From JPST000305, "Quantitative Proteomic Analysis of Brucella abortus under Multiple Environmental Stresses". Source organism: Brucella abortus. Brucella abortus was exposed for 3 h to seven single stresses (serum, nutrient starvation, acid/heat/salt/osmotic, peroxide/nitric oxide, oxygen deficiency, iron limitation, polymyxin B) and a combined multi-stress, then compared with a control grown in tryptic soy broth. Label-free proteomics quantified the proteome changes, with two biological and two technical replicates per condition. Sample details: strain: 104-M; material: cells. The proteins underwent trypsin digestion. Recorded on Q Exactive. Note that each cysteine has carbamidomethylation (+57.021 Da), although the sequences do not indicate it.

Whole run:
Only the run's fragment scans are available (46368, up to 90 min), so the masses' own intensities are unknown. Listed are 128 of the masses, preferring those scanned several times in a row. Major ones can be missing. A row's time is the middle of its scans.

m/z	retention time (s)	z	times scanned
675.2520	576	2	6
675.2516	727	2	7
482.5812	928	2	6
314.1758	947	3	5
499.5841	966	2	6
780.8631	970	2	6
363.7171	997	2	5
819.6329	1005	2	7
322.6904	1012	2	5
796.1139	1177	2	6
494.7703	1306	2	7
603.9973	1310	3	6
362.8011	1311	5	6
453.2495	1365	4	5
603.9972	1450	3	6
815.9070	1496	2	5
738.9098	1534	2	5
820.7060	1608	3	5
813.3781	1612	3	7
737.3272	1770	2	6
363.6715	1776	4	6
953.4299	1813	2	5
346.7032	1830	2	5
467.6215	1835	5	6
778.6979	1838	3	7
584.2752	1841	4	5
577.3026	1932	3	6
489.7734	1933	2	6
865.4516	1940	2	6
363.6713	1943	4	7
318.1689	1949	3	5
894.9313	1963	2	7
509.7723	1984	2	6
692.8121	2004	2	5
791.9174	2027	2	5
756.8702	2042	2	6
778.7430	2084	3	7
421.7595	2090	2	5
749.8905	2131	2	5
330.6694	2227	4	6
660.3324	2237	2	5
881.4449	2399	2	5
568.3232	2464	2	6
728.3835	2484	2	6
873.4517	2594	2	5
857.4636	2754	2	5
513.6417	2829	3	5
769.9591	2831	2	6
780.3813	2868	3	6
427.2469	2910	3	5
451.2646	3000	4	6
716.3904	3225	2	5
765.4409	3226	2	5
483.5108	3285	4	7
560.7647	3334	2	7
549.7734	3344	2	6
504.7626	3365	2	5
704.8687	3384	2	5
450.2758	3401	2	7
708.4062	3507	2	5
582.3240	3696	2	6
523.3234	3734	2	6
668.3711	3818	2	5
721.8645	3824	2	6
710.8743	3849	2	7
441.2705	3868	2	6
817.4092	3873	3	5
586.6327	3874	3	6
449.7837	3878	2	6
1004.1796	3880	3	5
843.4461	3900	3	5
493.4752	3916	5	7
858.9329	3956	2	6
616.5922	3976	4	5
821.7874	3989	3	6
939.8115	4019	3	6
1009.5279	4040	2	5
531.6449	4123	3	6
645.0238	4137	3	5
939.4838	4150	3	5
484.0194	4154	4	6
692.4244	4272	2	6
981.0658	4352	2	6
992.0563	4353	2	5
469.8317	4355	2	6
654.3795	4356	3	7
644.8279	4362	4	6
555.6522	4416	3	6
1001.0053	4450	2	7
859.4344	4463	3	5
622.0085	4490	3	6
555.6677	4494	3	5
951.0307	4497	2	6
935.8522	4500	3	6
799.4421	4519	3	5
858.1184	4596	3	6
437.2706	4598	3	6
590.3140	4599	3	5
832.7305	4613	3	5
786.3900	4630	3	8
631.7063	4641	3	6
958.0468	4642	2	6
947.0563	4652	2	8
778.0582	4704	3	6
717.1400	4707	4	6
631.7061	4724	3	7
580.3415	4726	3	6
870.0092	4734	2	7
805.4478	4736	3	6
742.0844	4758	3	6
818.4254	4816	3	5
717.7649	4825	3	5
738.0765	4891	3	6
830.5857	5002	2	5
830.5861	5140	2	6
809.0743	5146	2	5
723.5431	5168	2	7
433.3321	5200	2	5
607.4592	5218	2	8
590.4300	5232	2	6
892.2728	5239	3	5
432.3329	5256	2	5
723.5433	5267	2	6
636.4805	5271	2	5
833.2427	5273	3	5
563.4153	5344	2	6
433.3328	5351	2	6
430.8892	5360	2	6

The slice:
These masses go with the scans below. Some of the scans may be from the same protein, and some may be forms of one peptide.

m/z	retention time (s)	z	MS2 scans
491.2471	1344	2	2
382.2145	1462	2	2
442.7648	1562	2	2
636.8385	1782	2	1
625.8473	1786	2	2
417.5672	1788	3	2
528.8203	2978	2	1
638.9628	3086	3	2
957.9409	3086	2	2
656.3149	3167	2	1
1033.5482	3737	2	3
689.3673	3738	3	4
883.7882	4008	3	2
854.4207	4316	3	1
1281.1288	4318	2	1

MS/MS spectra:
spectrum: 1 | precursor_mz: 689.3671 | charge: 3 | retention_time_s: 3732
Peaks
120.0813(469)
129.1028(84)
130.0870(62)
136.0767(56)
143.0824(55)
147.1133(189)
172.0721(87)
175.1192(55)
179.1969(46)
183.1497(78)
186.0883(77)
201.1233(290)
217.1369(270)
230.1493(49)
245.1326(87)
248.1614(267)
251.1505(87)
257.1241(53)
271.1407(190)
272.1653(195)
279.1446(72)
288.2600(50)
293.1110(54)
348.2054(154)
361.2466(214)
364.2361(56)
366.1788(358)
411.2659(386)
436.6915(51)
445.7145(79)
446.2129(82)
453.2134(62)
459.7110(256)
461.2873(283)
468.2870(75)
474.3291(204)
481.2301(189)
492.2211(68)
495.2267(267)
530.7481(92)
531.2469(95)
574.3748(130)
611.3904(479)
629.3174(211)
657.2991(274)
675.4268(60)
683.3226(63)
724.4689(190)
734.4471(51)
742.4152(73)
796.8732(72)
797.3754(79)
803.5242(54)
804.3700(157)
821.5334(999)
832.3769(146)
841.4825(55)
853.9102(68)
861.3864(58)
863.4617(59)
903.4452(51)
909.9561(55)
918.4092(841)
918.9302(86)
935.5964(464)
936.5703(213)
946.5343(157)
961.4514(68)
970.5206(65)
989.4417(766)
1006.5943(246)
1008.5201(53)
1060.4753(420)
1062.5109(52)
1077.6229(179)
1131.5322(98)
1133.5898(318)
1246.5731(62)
Top candidate: DLHSGFFGGAAANPIHILTK - almost certain
Peaks accounted for: 147.1133 (y1); 248.1614 (y2); 361.2466 (y3); 474.3291 (y4); 611.3904 (y5); 724.4689 (y6); 821.5334 (y7); 411.2659 (y7++); 468.2870 (y8++); 1006.5943 (y9); 1077.6229 (y10); 366.1788 (b3); 453.2134 (b4); 657.2991 (b6); 804.3700 (b7); 861.3864 (b8); 918.4092 (b9); 459.7110 (b9++); 989.4417 (b10); 495.2267 (b10++); 1060.4753 (b11); 530.7481 (b11++); 1131.5322 (b12); 796.8732 (b16++); 909.9561 (b18++); 129.1028 (y1-H2O); 130.0870 (y1-NH3); 230.1493 (y2-H2O); 803.5242 (y7-H2O); 492.2211 (b5-H2O); 201.1233 (a2); 961.4514 (a10); 143.0824 (AA internal); 186.0883 (AN internal); 251.1505 (LH internal); 257.1241 (AAN internal); 271.1407 (GAAA internal); 348.2054 (PIH internal); 364.2361 (IHI internal); 461.2873 (PIHI internal); 574.3748 (PIHIL internal); 120.0813 (imm F); 531.2469 (b11++ 13C); 797.3754 (b16++ 13C)

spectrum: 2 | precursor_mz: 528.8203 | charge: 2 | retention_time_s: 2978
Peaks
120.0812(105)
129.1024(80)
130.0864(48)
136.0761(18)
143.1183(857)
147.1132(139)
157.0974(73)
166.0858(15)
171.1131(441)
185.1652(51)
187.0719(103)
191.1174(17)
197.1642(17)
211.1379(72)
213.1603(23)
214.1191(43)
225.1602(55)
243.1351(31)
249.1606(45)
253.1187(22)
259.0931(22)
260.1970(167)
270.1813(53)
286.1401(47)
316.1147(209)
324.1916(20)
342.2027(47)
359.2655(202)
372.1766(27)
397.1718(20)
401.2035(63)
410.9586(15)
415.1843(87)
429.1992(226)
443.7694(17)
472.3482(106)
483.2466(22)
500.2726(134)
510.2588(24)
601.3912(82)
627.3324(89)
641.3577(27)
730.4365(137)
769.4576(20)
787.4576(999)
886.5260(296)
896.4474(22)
Top candidate: GLVGEEIVIK - almost certain
Peaks accounted for: 147.1132 (y1); 260.1970 (y2); 359.2655 (y3); 472.3482 (y4); 601.3912 (y5); 730.4365 (y6); 787.4576 (y7); 886.5260 (y8); 443.7694 (y8++); 171.1131 (b2); 270.1813 (b3); 129.1024 (y1-H2O); 130.0864 (y1-NH3); 143.1183 (a2); 157.0974 (VG internal); 185.1652 (LV-CO internal); 187.0719 (GE internal); 213.1603 (LV internal); 243.1351 (EI internal); 259.0931 (EE internal); 286.1401 (VGE internal); 316.1147 (GEE internal); 324.1916 (EIV-H2O internal); 342.2027 (EIV internal); 372.1766 (EEI internal); 415.1843 (VGEE internal); 429.1992 (GEEI internal)

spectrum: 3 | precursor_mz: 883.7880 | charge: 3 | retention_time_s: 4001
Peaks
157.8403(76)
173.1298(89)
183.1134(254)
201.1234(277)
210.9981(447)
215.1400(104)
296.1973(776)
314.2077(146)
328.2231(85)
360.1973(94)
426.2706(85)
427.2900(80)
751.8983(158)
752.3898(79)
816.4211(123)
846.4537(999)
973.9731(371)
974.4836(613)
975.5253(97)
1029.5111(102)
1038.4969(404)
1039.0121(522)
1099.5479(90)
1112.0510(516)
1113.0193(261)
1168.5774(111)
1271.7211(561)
Top candidate: VTLLFEGEEESGSPSLKPFLEANR - highly likely
Peaks accounted for: 360.1973 (y3); 846.4537 (y7); 1271.7211 (y11); 751.8983 (y14++); 816.4211 (y15++); 973.9731 (y18++); 1038.4969 (y19++); 1112.0510 (y20++); 1168.5774 (y21++); 201.1234 (b2); 314.2077 (b3); 427.2900 (b4); 1029.5111 (y19-H2O++); 183.1134 (b2-H2O); 296.1973 (b3-H2O); 173.1298 (a2); 215.1400 (TL internal); 328.2231 (TLL internal); 426.2706 (PSLK internal)

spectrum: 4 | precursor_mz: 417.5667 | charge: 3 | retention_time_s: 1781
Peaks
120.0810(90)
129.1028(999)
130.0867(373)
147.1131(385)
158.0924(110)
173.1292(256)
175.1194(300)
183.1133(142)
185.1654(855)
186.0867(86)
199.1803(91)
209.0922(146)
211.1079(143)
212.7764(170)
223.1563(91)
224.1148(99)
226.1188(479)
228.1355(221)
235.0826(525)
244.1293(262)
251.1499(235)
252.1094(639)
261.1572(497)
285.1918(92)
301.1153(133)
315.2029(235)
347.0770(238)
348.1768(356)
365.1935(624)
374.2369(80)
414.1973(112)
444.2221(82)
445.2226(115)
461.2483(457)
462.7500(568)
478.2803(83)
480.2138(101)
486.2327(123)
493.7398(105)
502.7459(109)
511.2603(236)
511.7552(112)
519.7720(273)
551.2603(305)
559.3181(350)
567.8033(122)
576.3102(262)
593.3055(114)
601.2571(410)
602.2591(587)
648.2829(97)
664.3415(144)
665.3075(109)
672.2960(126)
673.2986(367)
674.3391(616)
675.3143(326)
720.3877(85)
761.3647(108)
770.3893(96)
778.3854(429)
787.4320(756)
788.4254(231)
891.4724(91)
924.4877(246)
Top candidate: VLNHLDANLNK - almost certain
Peaks accounted for: 147.1131 (y1); 261.1572 (y2); 374.2369 (y3); 559.3181 (y5); 674.3391 (y6); 787.4320 (y7); 924.4877 (y8); 462.7500 (y8++); 519.7720 (y9++); 576.3102 (y10++); 129.1028 (y1-H2O); 130.0867 (y1-NH3); 244.1293 (y2-NH3); 770.3893 (y7-NH3); 511.2603 (y9-NH3++); 567.8033 (y10-NH3++); 185.1654 (a2); 301.1153 (DAN internal); 365.1935 (LNH internal); 414.1973 (LDAN internal); 478.2803 (LNHL internal)

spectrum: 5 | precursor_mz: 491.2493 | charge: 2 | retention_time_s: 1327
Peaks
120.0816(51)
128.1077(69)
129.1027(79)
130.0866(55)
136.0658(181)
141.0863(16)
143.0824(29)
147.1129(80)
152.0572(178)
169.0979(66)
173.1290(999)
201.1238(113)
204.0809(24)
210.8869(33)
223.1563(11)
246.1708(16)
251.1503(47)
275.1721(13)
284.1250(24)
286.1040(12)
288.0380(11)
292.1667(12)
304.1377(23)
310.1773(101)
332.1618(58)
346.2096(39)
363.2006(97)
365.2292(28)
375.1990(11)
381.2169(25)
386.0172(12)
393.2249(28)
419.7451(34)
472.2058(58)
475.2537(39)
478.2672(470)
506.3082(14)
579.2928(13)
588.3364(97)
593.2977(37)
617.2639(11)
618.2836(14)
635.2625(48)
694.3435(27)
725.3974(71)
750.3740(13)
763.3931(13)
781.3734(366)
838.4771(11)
Top candidate: SISTDPAYK - almost certain
Peaks accounted for: 147.1129 (y1); 310.1773 (y2); 381.2169 (y3); 478.2672 (y4); 593.2977 (y5); 694.3435 (y6); 781.3734 (y7); 201.1238 (b2); 129.1027 (y1-H2O); 130.0866 (y1-NH3); 292.1667 (y2-H2O); 363.2006 (y3-H2O); 173.1290 (a2); 169.0979 (PA internal); 284.1250 (DPA internal); 332.1618 (PAY internal)
Probable co-eluting peptide: AALHLEAGAK (2+), giving 143.0824 (b2); 275.1721 (y3); 346.2096 (y4); 393.2249 (b4); 475.2537 (y5); 506.3082 (b5); 588.3364 (y6); 725.3974 (y7); 838.4771 (y8)

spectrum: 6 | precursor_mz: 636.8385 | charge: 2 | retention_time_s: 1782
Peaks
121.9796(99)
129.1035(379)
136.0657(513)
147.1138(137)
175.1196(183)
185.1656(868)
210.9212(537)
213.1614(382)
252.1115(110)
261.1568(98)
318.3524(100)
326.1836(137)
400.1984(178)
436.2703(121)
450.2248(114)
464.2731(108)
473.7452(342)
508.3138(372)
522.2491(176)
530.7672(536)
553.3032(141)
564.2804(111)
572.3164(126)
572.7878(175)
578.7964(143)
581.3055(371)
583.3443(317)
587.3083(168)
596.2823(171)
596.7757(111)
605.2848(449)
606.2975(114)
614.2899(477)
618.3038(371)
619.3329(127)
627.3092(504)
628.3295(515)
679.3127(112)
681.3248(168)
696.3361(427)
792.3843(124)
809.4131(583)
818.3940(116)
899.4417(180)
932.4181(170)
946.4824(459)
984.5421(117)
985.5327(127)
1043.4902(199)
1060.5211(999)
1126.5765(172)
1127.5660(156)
Relative to scan 4, this peptide measures about 21.98 Da heavier. The peaks in common include scan 4's y1 and y2. Moved by the same mass, divided by the ion's charge: scan 4's y6 to 696.3361, y7 to 809.4131, y8 to 946.4824, y8++ to 473.7452, y9++ to 530.7672.
Top candidate: VLNHLDANLNK and a sodium ion in place of a proton (+21.982 Da), position not fixed by the fragments - highly likely
Peaks accounted for: 147.1138 (y1); 261.1568 (y2); 696.3361 (y6); 809.4131 (y7); 946.4824 (y8); 473.7452 (y8++); 1060.5211 (y9); 530.7672 (y9++); 587.3083 (y10++); 213.1614 (b2); 464.2731 (b4); 899.4417 (b8); 450.2248 (b8++); 1126.5765 (b10); 129.1035 (y1-H2O); 679.3127 (y6-NH3); 792.3843 (y7-NH3); 1043.4902 (y9-NH3); 522.2491 (y9-NH3++); 578.7964 (y10-NH3++); 185.1656 (a2); 436.2703 (a4); 628.3295 (p-NH3++); 252.1115 (NH internal)

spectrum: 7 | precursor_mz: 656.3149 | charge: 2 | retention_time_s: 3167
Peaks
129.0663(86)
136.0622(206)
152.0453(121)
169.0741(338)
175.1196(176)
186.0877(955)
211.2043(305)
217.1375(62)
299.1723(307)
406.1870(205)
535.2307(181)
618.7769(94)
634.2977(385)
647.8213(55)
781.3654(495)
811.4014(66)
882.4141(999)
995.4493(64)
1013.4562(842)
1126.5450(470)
Top candidate: GQLMTFVEACR - almost certain
Peaks accounted for: 175.1196 (y1); 406.1870 (y3); 535.2307 (y4); 634.2977 (y5); 781.3654 (y6); 882.4141 (y7); 1013.4562 (y8); 1126.5450 (y9); 186.0877 (b2); 299.1723 (b3); 995.4493 (y8-H2O)

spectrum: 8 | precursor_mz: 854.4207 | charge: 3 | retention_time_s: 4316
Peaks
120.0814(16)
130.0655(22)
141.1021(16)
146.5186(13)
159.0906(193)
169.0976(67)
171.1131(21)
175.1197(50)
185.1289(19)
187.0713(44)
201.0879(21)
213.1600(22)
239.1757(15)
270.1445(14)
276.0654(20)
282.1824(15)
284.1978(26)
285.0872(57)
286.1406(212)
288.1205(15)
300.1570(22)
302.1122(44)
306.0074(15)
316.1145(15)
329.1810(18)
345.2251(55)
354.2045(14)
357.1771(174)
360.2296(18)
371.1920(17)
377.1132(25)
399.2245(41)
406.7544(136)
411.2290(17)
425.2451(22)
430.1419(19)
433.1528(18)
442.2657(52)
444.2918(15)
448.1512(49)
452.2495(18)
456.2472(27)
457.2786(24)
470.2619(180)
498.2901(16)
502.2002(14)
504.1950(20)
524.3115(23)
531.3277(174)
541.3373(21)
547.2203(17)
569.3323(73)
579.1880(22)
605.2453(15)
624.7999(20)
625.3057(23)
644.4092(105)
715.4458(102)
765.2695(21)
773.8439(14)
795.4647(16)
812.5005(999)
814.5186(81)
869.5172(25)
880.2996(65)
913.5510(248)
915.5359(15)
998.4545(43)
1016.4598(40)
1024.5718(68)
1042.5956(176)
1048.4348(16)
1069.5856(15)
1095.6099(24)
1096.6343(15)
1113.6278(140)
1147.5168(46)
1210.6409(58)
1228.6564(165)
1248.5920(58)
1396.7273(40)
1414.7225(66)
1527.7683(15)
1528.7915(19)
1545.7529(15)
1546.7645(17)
Top candidate: ADVALVCDTAMWDAETPAISVGLR - almost certain
Peaks accounted for: 175.1197 (y1); 345.2251 (y3); 444.2918 (y4); 531.3277 (y5); 644.4092 (y6); 715.4458 (y7); 812.5005 (y8); 406.7544 (y8++); 913.5510 (y9); 457.2786 (y9++); 1042.5956 (y10); 1113.6278 (y11); 1228.6564 (y12); 1414.7225 (y13); 187.0713 (b2); 286.1406 (b3); 357.1771 (b4); 470.2619 (b5); 569.3323 (b6); 1016.4598 (b10); 1147.5168 (b11); 795.4647 (y8-NH3); 1024.5718 (y10-H2O); 1095.6099 (y11-H2O); 1210.6409 (y12-H2O); 1396.7273 (y13-H2O); 1527.7683 (y14-H2O); 452.2495 (b5-H2O); 998.4545 (b10-H2O); 329.1810 (a4); 442.2657 (a5); 541.3373 (a6); 141.1021 (PA-CO internal); 169.0976 (PA internal); 171.1131 (VA internal); 185.1289 (AL internal); 201.0879 (AE internal); 213.1600 (LV internal); 270.1445 (TPA internal); 276.0654 (CD internal); 282.1824 (PAI internal); 284.1978 (VAL internal); 288.1205 (DTA internal); 302.1122 (WD internal); 316.1145 (DAE internal); 377.1132 (CDT internal); 399.2245 (DVAL internal); 433.1528 (MWD internal); 448.1512 (CDTA internal); 504.1950 (AMWD internal); 159.0906 (imm W)

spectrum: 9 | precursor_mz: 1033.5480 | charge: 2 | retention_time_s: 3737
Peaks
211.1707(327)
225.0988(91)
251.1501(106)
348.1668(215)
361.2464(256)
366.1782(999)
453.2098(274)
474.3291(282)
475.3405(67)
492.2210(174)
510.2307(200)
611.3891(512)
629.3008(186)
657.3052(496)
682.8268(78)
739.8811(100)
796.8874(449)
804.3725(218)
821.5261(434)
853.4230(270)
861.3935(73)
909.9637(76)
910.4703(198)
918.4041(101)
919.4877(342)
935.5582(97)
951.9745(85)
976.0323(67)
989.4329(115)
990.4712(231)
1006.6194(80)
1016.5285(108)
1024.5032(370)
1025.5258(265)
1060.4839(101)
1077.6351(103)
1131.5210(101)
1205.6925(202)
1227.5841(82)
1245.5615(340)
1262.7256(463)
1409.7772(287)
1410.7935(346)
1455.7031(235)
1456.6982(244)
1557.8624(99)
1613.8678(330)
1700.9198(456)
The same neutral mass as scan 1, in a different charge state and at about the same time. Recurring here: that scan's b12, b16++, b18++, y3, y4, y5, y7 and y10.
Top candidate: DLHSGFFGGAAANPIHILTK - almost certain
Peaks accounted for: 361.2464 (y3); 474.3291 (y4); 611.3891 (y5); 821.5261 (y7); 935.5582 (y8); 1006.6194 (y9); 1077.6351 (y10); 1205.6925 (y12); 1262.7256 (y13); 1409.7772 (y14); 1613.8678 (y16); 1700.9198 (y17); 919.4877 (y18++); 976.0323 (y19++); 366.1782 (b3); 453.2098 (b4); 510.2307 (b5); 657.3052 (b6); 804.3725 (b7); 861.3935 (b8); 918.4041 (b9); 989.4329 (b10); 1060.4839 (b11); 1131.5210 (b12); 1245.5615 (b13); 1455.7031 (b15); 796.8874 (b16++); 853.4230 (b17++); 909.9637 (b18++); 910.4703 (y18-H2O++); 348.1668 (b3-H2O); 492.2210 (b5-H2O); 951.9745 (b19-NH3++); 629.3008 (a6); 225.0988 (HS internal); 251.1501 (LH internal); 1456.6982 (b15 13C)

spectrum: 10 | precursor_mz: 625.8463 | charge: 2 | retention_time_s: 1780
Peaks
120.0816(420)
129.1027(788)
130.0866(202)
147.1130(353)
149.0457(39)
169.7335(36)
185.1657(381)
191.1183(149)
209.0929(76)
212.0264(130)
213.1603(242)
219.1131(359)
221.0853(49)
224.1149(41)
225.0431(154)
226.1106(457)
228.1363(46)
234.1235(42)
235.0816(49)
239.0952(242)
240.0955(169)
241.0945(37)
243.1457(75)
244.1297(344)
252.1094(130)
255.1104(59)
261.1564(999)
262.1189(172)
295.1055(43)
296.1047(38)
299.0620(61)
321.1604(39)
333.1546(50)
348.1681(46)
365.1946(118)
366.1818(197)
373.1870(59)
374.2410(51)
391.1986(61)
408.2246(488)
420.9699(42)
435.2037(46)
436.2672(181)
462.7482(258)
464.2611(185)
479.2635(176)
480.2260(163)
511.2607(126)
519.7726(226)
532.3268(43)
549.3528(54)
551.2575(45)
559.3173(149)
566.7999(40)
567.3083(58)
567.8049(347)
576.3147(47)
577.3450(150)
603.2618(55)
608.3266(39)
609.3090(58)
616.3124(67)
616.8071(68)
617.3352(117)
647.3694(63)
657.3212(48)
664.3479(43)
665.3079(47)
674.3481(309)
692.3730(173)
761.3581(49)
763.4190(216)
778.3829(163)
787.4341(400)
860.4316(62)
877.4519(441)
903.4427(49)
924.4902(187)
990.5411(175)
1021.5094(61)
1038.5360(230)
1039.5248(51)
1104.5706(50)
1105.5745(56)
The same neutral mass as scan 4, in a different charge state and at about the same time. The peaks in common include scan 4's y3, y5, y6, y7, y8, y8++, y9++ and y10++.
Top candidate: VLNHLDANLNK - almost certain
Peaks accounted for: 147.1130 (y1); 261.1564 (y2); 374.2410 (y3); 559.3173 (y5); 674.3481 (y6); 787.4341 (y7); 924.4902 (y8); 462.7482 (y8++); 1038.5360 (y9); 519.7726 (y9++); 576.3147 (y10++); 213.1603 (b2); 464.2611 (b4); 577.3450 (b5); 692.3730 (b6); 763.4190 (b7); 877.4519 (b8); 990.5411 (b9); 1104.5706 (b10); 129.1027 (y1-H2O); 130.0866 (y1-NH3); 243.1457 (y2-H2O); 244.1297 (y2-NH3); 657.3212 (y6-NH3); 1021.5094 (y9-NH3); 511.2607 (y9-NH3++); 567.3083 (y10-H2O++); 567.8049 (y10-NH3++); 860.4316 (b8-NH3); 185.1657 (a2); 436.2672 (a4); 549.3528 (a5); 617.3352 (p-NH3++); 224.1149 (NH-CO internal); 228.1363 (LN internal); 252.1094 (NH internal); 365.1946 (LNH internal); 1105.5745 (b10 13C)

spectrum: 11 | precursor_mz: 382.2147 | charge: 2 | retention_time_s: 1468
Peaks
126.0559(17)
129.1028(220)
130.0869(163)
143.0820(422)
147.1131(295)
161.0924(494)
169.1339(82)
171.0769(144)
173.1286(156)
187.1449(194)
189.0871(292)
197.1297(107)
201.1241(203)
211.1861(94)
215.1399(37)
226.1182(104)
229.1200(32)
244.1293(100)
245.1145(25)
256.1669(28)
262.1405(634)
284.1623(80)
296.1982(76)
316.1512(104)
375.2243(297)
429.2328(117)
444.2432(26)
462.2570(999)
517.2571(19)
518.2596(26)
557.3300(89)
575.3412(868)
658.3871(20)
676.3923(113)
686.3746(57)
Top candidate: STLSLDK - almost certain
Peaks accounted for: 147.1131 (y1); 262.1405 (y2); 375.2243 (y3); 462.2570 (y4); 575.3412 (y5); 676.3923 (y6); 189.0871 (b2); 129.1028 (y1-H2O); 130.0869 (y1-NH3); 244.1293 (y2-H2O); 245.1145 (y2-NH3); 444.2432 (y4-H2O); 557.3300 (y5-H2O); 171.0769 (b2-H2O); 284.1623 (b3-H2O); 161.0924 (a2); 173.1286 (LS-CO internal); 187.1449 (TL-CO internal); 197.1297 (TL-H2O internal); 201.1241 (LS internal); 215.1399 (TL internal); 229.1200 (LD internal); 316.1512 (SLD internal); 429.2328 (LSLD internal)

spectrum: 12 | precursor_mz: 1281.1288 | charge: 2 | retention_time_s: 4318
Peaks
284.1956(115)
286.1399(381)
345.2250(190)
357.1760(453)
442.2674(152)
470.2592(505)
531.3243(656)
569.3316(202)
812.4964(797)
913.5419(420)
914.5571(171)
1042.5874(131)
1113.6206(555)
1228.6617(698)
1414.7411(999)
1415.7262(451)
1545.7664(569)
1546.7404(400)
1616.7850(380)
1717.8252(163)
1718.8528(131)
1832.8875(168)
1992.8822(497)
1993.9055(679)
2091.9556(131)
The same neutral mass as scan 8, in a different charge state and at about the same time. Recurring here: that scan's y3, y5, y8, y9, y10, y11, y12 and y13.
Top candidate: ADVALVCDTAMWDAETPAISVGLR - almost certain
Peaks accounted for: 345.2250 (y3); 531.3243 (y5); 812.4964 (y8); 913.5419 (y9); 1042.5874 (y10); 1113.6206 (y11); 1228.6617 (y12); 1414.7411 (y13); 1545.7664 (y14); 1616.7850 (y15); 1717.8252 (y16); 1832.8875 (y17); 1992.8822 (y18); 2091.9556 (y19); 286.1399 (b3); 357.1760 (b4); 470.2592 (b5); 569.3316 (b6); 442.2674 (a5); 284.1956 (VAL internal)

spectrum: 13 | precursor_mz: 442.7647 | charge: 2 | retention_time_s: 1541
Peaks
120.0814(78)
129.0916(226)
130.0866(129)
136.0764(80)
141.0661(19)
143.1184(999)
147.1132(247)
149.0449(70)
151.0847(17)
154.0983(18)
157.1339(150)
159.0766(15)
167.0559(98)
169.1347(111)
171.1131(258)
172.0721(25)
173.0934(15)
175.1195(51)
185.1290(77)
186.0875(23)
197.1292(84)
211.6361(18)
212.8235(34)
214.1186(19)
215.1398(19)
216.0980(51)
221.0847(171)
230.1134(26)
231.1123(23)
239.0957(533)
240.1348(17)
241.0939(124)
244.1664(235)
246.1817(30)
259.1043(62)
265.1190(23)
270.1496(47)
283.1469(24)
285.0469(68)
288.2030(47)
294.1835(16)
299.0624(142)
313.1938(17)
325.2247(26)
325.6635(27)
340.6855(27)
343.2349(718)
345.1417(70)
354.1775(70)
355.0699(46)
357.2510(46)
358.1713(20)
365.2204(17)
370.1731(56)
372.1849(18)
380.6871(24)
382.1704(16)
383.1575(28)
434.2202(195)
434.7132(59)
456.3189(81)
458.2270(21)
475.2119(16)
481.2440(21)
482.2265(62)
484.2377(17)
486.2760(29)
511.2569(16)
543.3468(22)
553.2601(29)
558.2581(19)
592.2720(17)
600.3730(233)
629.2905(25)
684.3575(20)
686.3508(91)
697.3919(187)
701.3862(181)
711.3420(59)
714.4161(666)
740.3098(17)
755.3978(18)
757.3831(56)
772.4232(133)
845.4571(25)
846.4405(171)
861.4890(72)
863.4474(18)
Top candidate: AVNGSLPVK - almost certain
Peaks accounted for: 147.1132 (y1); 246.1817 (y2); 343.2349 (y3); 456.3189 (y4); 543.3468 (y5); 600.3730 (y6); 714.4161 (y7); 171.1131 (b2); 130.0866 (y1-NH3); 325.2247 (y3-H2O); 697.3919 (y7-NH3); 143.1184 (a2); 169.1347 (PV-CO internal); 172.0721 (NG internal); 197.1292 (PV internal); 214.1186 (VN internal); 241.0939 (NGS-H2O internal); 259.1043 (NGS internal); 358.1713 (VNGS internal)

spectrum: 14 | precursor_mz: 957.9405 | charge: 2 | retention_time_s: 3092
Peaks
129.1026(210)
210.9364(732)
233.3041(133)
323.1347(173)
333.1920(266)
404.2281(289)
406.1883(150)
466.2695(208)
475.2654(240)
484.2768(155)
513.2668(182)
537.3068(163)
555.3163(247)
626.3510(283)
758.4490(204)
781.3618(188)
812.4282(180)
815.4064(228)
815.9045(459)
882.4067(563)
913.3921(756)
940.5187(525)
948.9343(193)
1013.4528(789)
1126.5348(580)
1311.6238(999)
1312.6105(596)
Relative to scan 7, this peptide measures about 603.25 Da heavier. The peaks in common include that scan's y3, y6, y7, y8 and y9.
Top candidate: GTSDDKGQLMTFVEACR - highly likely
Peaks accounted for: 406.1883 (y3); 781.3618 (y6); 882.4067 (y7); 1013.4528 (y8); 1126.5348 (y9); 1311.6238 (y11); 948.9343 (p-H2O++)

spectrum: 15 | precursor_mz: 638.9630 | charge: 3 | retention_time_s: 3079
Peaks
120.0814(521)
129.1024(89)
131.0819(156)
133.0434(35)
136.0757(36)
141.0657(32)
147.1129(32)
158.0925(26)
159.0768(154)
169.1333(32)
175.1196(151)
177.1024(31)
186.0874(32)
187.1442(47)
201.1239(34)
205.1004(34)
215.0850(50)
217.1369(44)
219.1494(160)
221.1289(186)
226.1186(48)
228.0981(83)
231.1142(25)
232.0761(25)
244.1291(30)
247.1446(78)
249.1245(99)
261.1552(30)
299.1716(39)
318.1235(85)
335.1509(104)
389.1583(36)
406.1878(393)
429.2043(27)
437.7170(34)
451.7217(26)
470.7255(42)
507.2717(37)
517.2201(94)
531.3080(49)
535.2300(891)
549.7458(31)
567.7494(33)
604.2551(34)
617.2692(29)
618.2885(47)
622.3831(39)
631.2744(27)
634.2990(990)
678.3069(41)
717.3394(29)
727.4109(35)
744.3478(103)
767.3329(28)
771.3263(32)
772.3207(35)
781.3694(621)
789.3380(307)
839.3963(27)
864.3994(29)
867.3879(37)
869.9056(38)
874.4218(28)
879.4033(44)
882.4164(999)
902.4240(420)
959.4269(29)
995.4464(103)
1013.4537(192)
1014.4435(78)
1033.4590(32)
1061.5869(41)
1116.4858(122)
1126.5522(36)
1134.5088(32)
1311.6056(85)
Same neutral mass as scan 14, in a different charge state and at about the same time. Recurring here: that scan's y3, y6, y7, y8 and y9.
Top candidate: GTSDDKGQLMTFVEACR - almost certain
Peaks accounted for: 175.1196 (y1); 335.1509 (y2); 406.1878 (y3); 535.2300 (y4); 634.2990 (y5); 781.3694 (y6); 882.4164 (y7); 1013.4537 (y8); 1126.5522 (y9); 159.0768 (b2); 604.2551 (b6); 789.3380 (b8); 902.4240 (b9); 1033.4590 (b10); 1134.5088 (b11); 158.0925 (y1-NH3); 318.1235 (y2-NH3); 389.1583 (y3-NH3); 517.2201 (y4-H2O); 617.2692 (y5-NH3); 864.3994 (y7-H2O); 995.4464 (y8-H2O); 869.9056 (y15-H2O++); 141.0657 (b2-H2O); 228.0981 (b3-H2O); 771.3263 (b8-H2O); 772.3207 (b8-NH3); 131.0819 (a2); 186.0874 (GQ internal); 219.1494 (FV-CO internal); 221.1289 (TF-CO internal); 231.1142 (TF-H2O internal); 232.0761 (AC internal); 244.1291 (DK internal); 247.1446 (FV internal); 249.1245 (TF internal); 299.1716 (GQL internal); 120.0814 (imm F); 133.0434 (imm C(cam))

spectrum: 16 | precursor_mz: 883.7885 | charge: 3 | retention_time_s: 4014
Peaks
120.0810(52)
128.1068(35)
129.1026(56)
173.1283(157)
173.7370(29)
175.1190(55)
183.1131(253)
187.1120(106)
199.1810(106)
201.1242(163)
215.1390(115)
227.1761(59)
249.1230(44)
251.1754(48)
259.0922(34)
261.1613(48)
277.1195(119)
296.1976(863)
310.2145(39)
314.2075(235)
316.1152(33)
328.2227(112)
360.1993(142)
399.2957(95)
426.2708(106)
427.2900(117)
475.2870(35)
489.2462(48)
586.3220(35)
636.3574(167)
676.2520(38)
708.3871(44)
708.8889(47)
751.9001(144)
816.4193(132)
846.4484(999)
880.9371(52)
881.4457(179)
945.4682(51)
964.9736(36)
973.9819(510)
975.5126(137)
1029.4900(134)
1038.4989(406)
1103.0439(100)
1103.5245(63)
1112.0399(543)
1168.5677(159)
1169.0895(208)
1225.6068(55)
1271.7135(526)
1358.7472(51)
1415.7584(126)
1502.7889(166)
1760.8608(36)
The same precursor as scan 3 and at about the same time. Shared peaks include scan 3's y7, y11, y14++, y15++, y18++, y19++, y20++ and y21++.
Top candidate: VTLLFEGEEESGSPSLKPFLEANR - almost certain
Peaks accounted for: 175.1190 (y1); 360.1993 (y3); 489.2462 (y4); 846.4484 (y7); 1271.7135 (y11); 636.3574 (y11++); 1358.7472 (y12); 1415.7584 (y13); 708.3871 (y13++); 1502.7889 (y14); 751.9001 (y14++); 816.4193 (y15++); 1760.8608 (y16); 880.9371 (y16++); 945.4682 (y17++); 973.9819 (y18++); 1038.4989 (y19++); 1112.0399 (y20++); 1168.5677 (y21++); 201.1242 (b2); 314.2075 (b3); 427.2900 (b4); 964.9736 (y18-H2O++); 1029.4900 (y19-H2O++); 1103.0439 (y20-H2O++); 1103.5245 (y20-NH3++); 183.1131 (b2-H2O); 296.1976 (b3-H2O); 173.1283 (a2); 399.2957 (a4); 199.1810 (LL-CO internal); 215.1390 (TL internal); 227.1761 (LL internal); 249.1230 (FE-CO internal); 259.0922 (EE internal); 261.1613 (LF internal); 277.1195 (FE internal); 310.2145 (TLL-H2O internal); 316.1152 (EGE internal); 328.2227 (TLL internal); 426.2708 (PSLK internal); 120.0810 (imm F); 708.8889 (y13++ 13C)

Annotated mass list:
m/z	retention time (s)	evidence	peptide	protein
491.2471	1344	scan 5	SISTDPAYK	Peptidase, M20/M25/M40 family (Q57FQ0)
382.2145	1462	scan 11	STLSLDK	Peptidase, M20/M25/M40 family (Q57FQ0)
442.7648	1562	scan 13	AVNGSLPVK	Peptidase, M20/M25/M40 family (Q57FQ0)
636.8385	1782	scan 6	VLNHLDANLNK and a sodium ion in place of a proton (+21.982 Da), position not fixed by the fragments	Peptidase, M20/M25/M40 family (Q57FQ0)
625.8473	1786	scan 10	VLNHLDANLNK	Peptidase, M20/M25/M40 family (Q57FQ0)
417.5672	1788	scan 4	VLNHLDANLNK	Peptidase, M20/M25/M40 family (Q57FQ0)
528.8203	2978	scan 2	GLVGEEIVIK	Peptidase, M20/M25/M40 family (Q57FQ0)
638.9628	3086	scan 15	GTSDDKGQLMTFVEACR	Peptidase, M20/M25/M40 family (Q57FQ0)
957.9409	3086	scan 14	GTSDDKGQLMTFVEACR	Peptidase, M20/M25/M40 family (Q57FQ0)
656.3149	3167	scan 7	GQLMTFVEACR	Peptidase, M20/M25/M40 family (Q57FQ0)
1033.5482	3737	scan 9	DLHSGFFGGAAANPIHILTK	Peptidase, M20/M25/M40 family (Q57FQ0)
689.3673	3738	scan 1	DLHSGFFGGAAANPIHILTK	Peptidase, M20/M25/M40 family (Q57FQ0)
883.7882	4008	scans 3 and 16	VTLLFEGEEESGSPSLKPFLEANR	Peptidase, M20/M25/M40 family (Q57FQ0)
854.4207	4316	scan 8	ADVALVCDTAMWDAETPAISVGLR	Peptidase, M20/M25/M40 family (Q57FQ0)
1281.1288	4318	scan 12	ADVALVCDTAMWDAETPAISVGLR	Peptidase, M20/M25/M40 family (Q57FQ0)

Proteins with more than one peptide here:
- Scans 1, 2, 3, 4, 5, 6, 7, 8, 9, 10, 11, 12, 13, 14, 15 and 16: 10 peptides of Peptidase, M20/M25/M40 family (BruAb1_0118, Q57FQ0). These scans cover residues 2-19, 32-40, 130-146, 150-182, 187-220 and 225-244 of its 471 residues.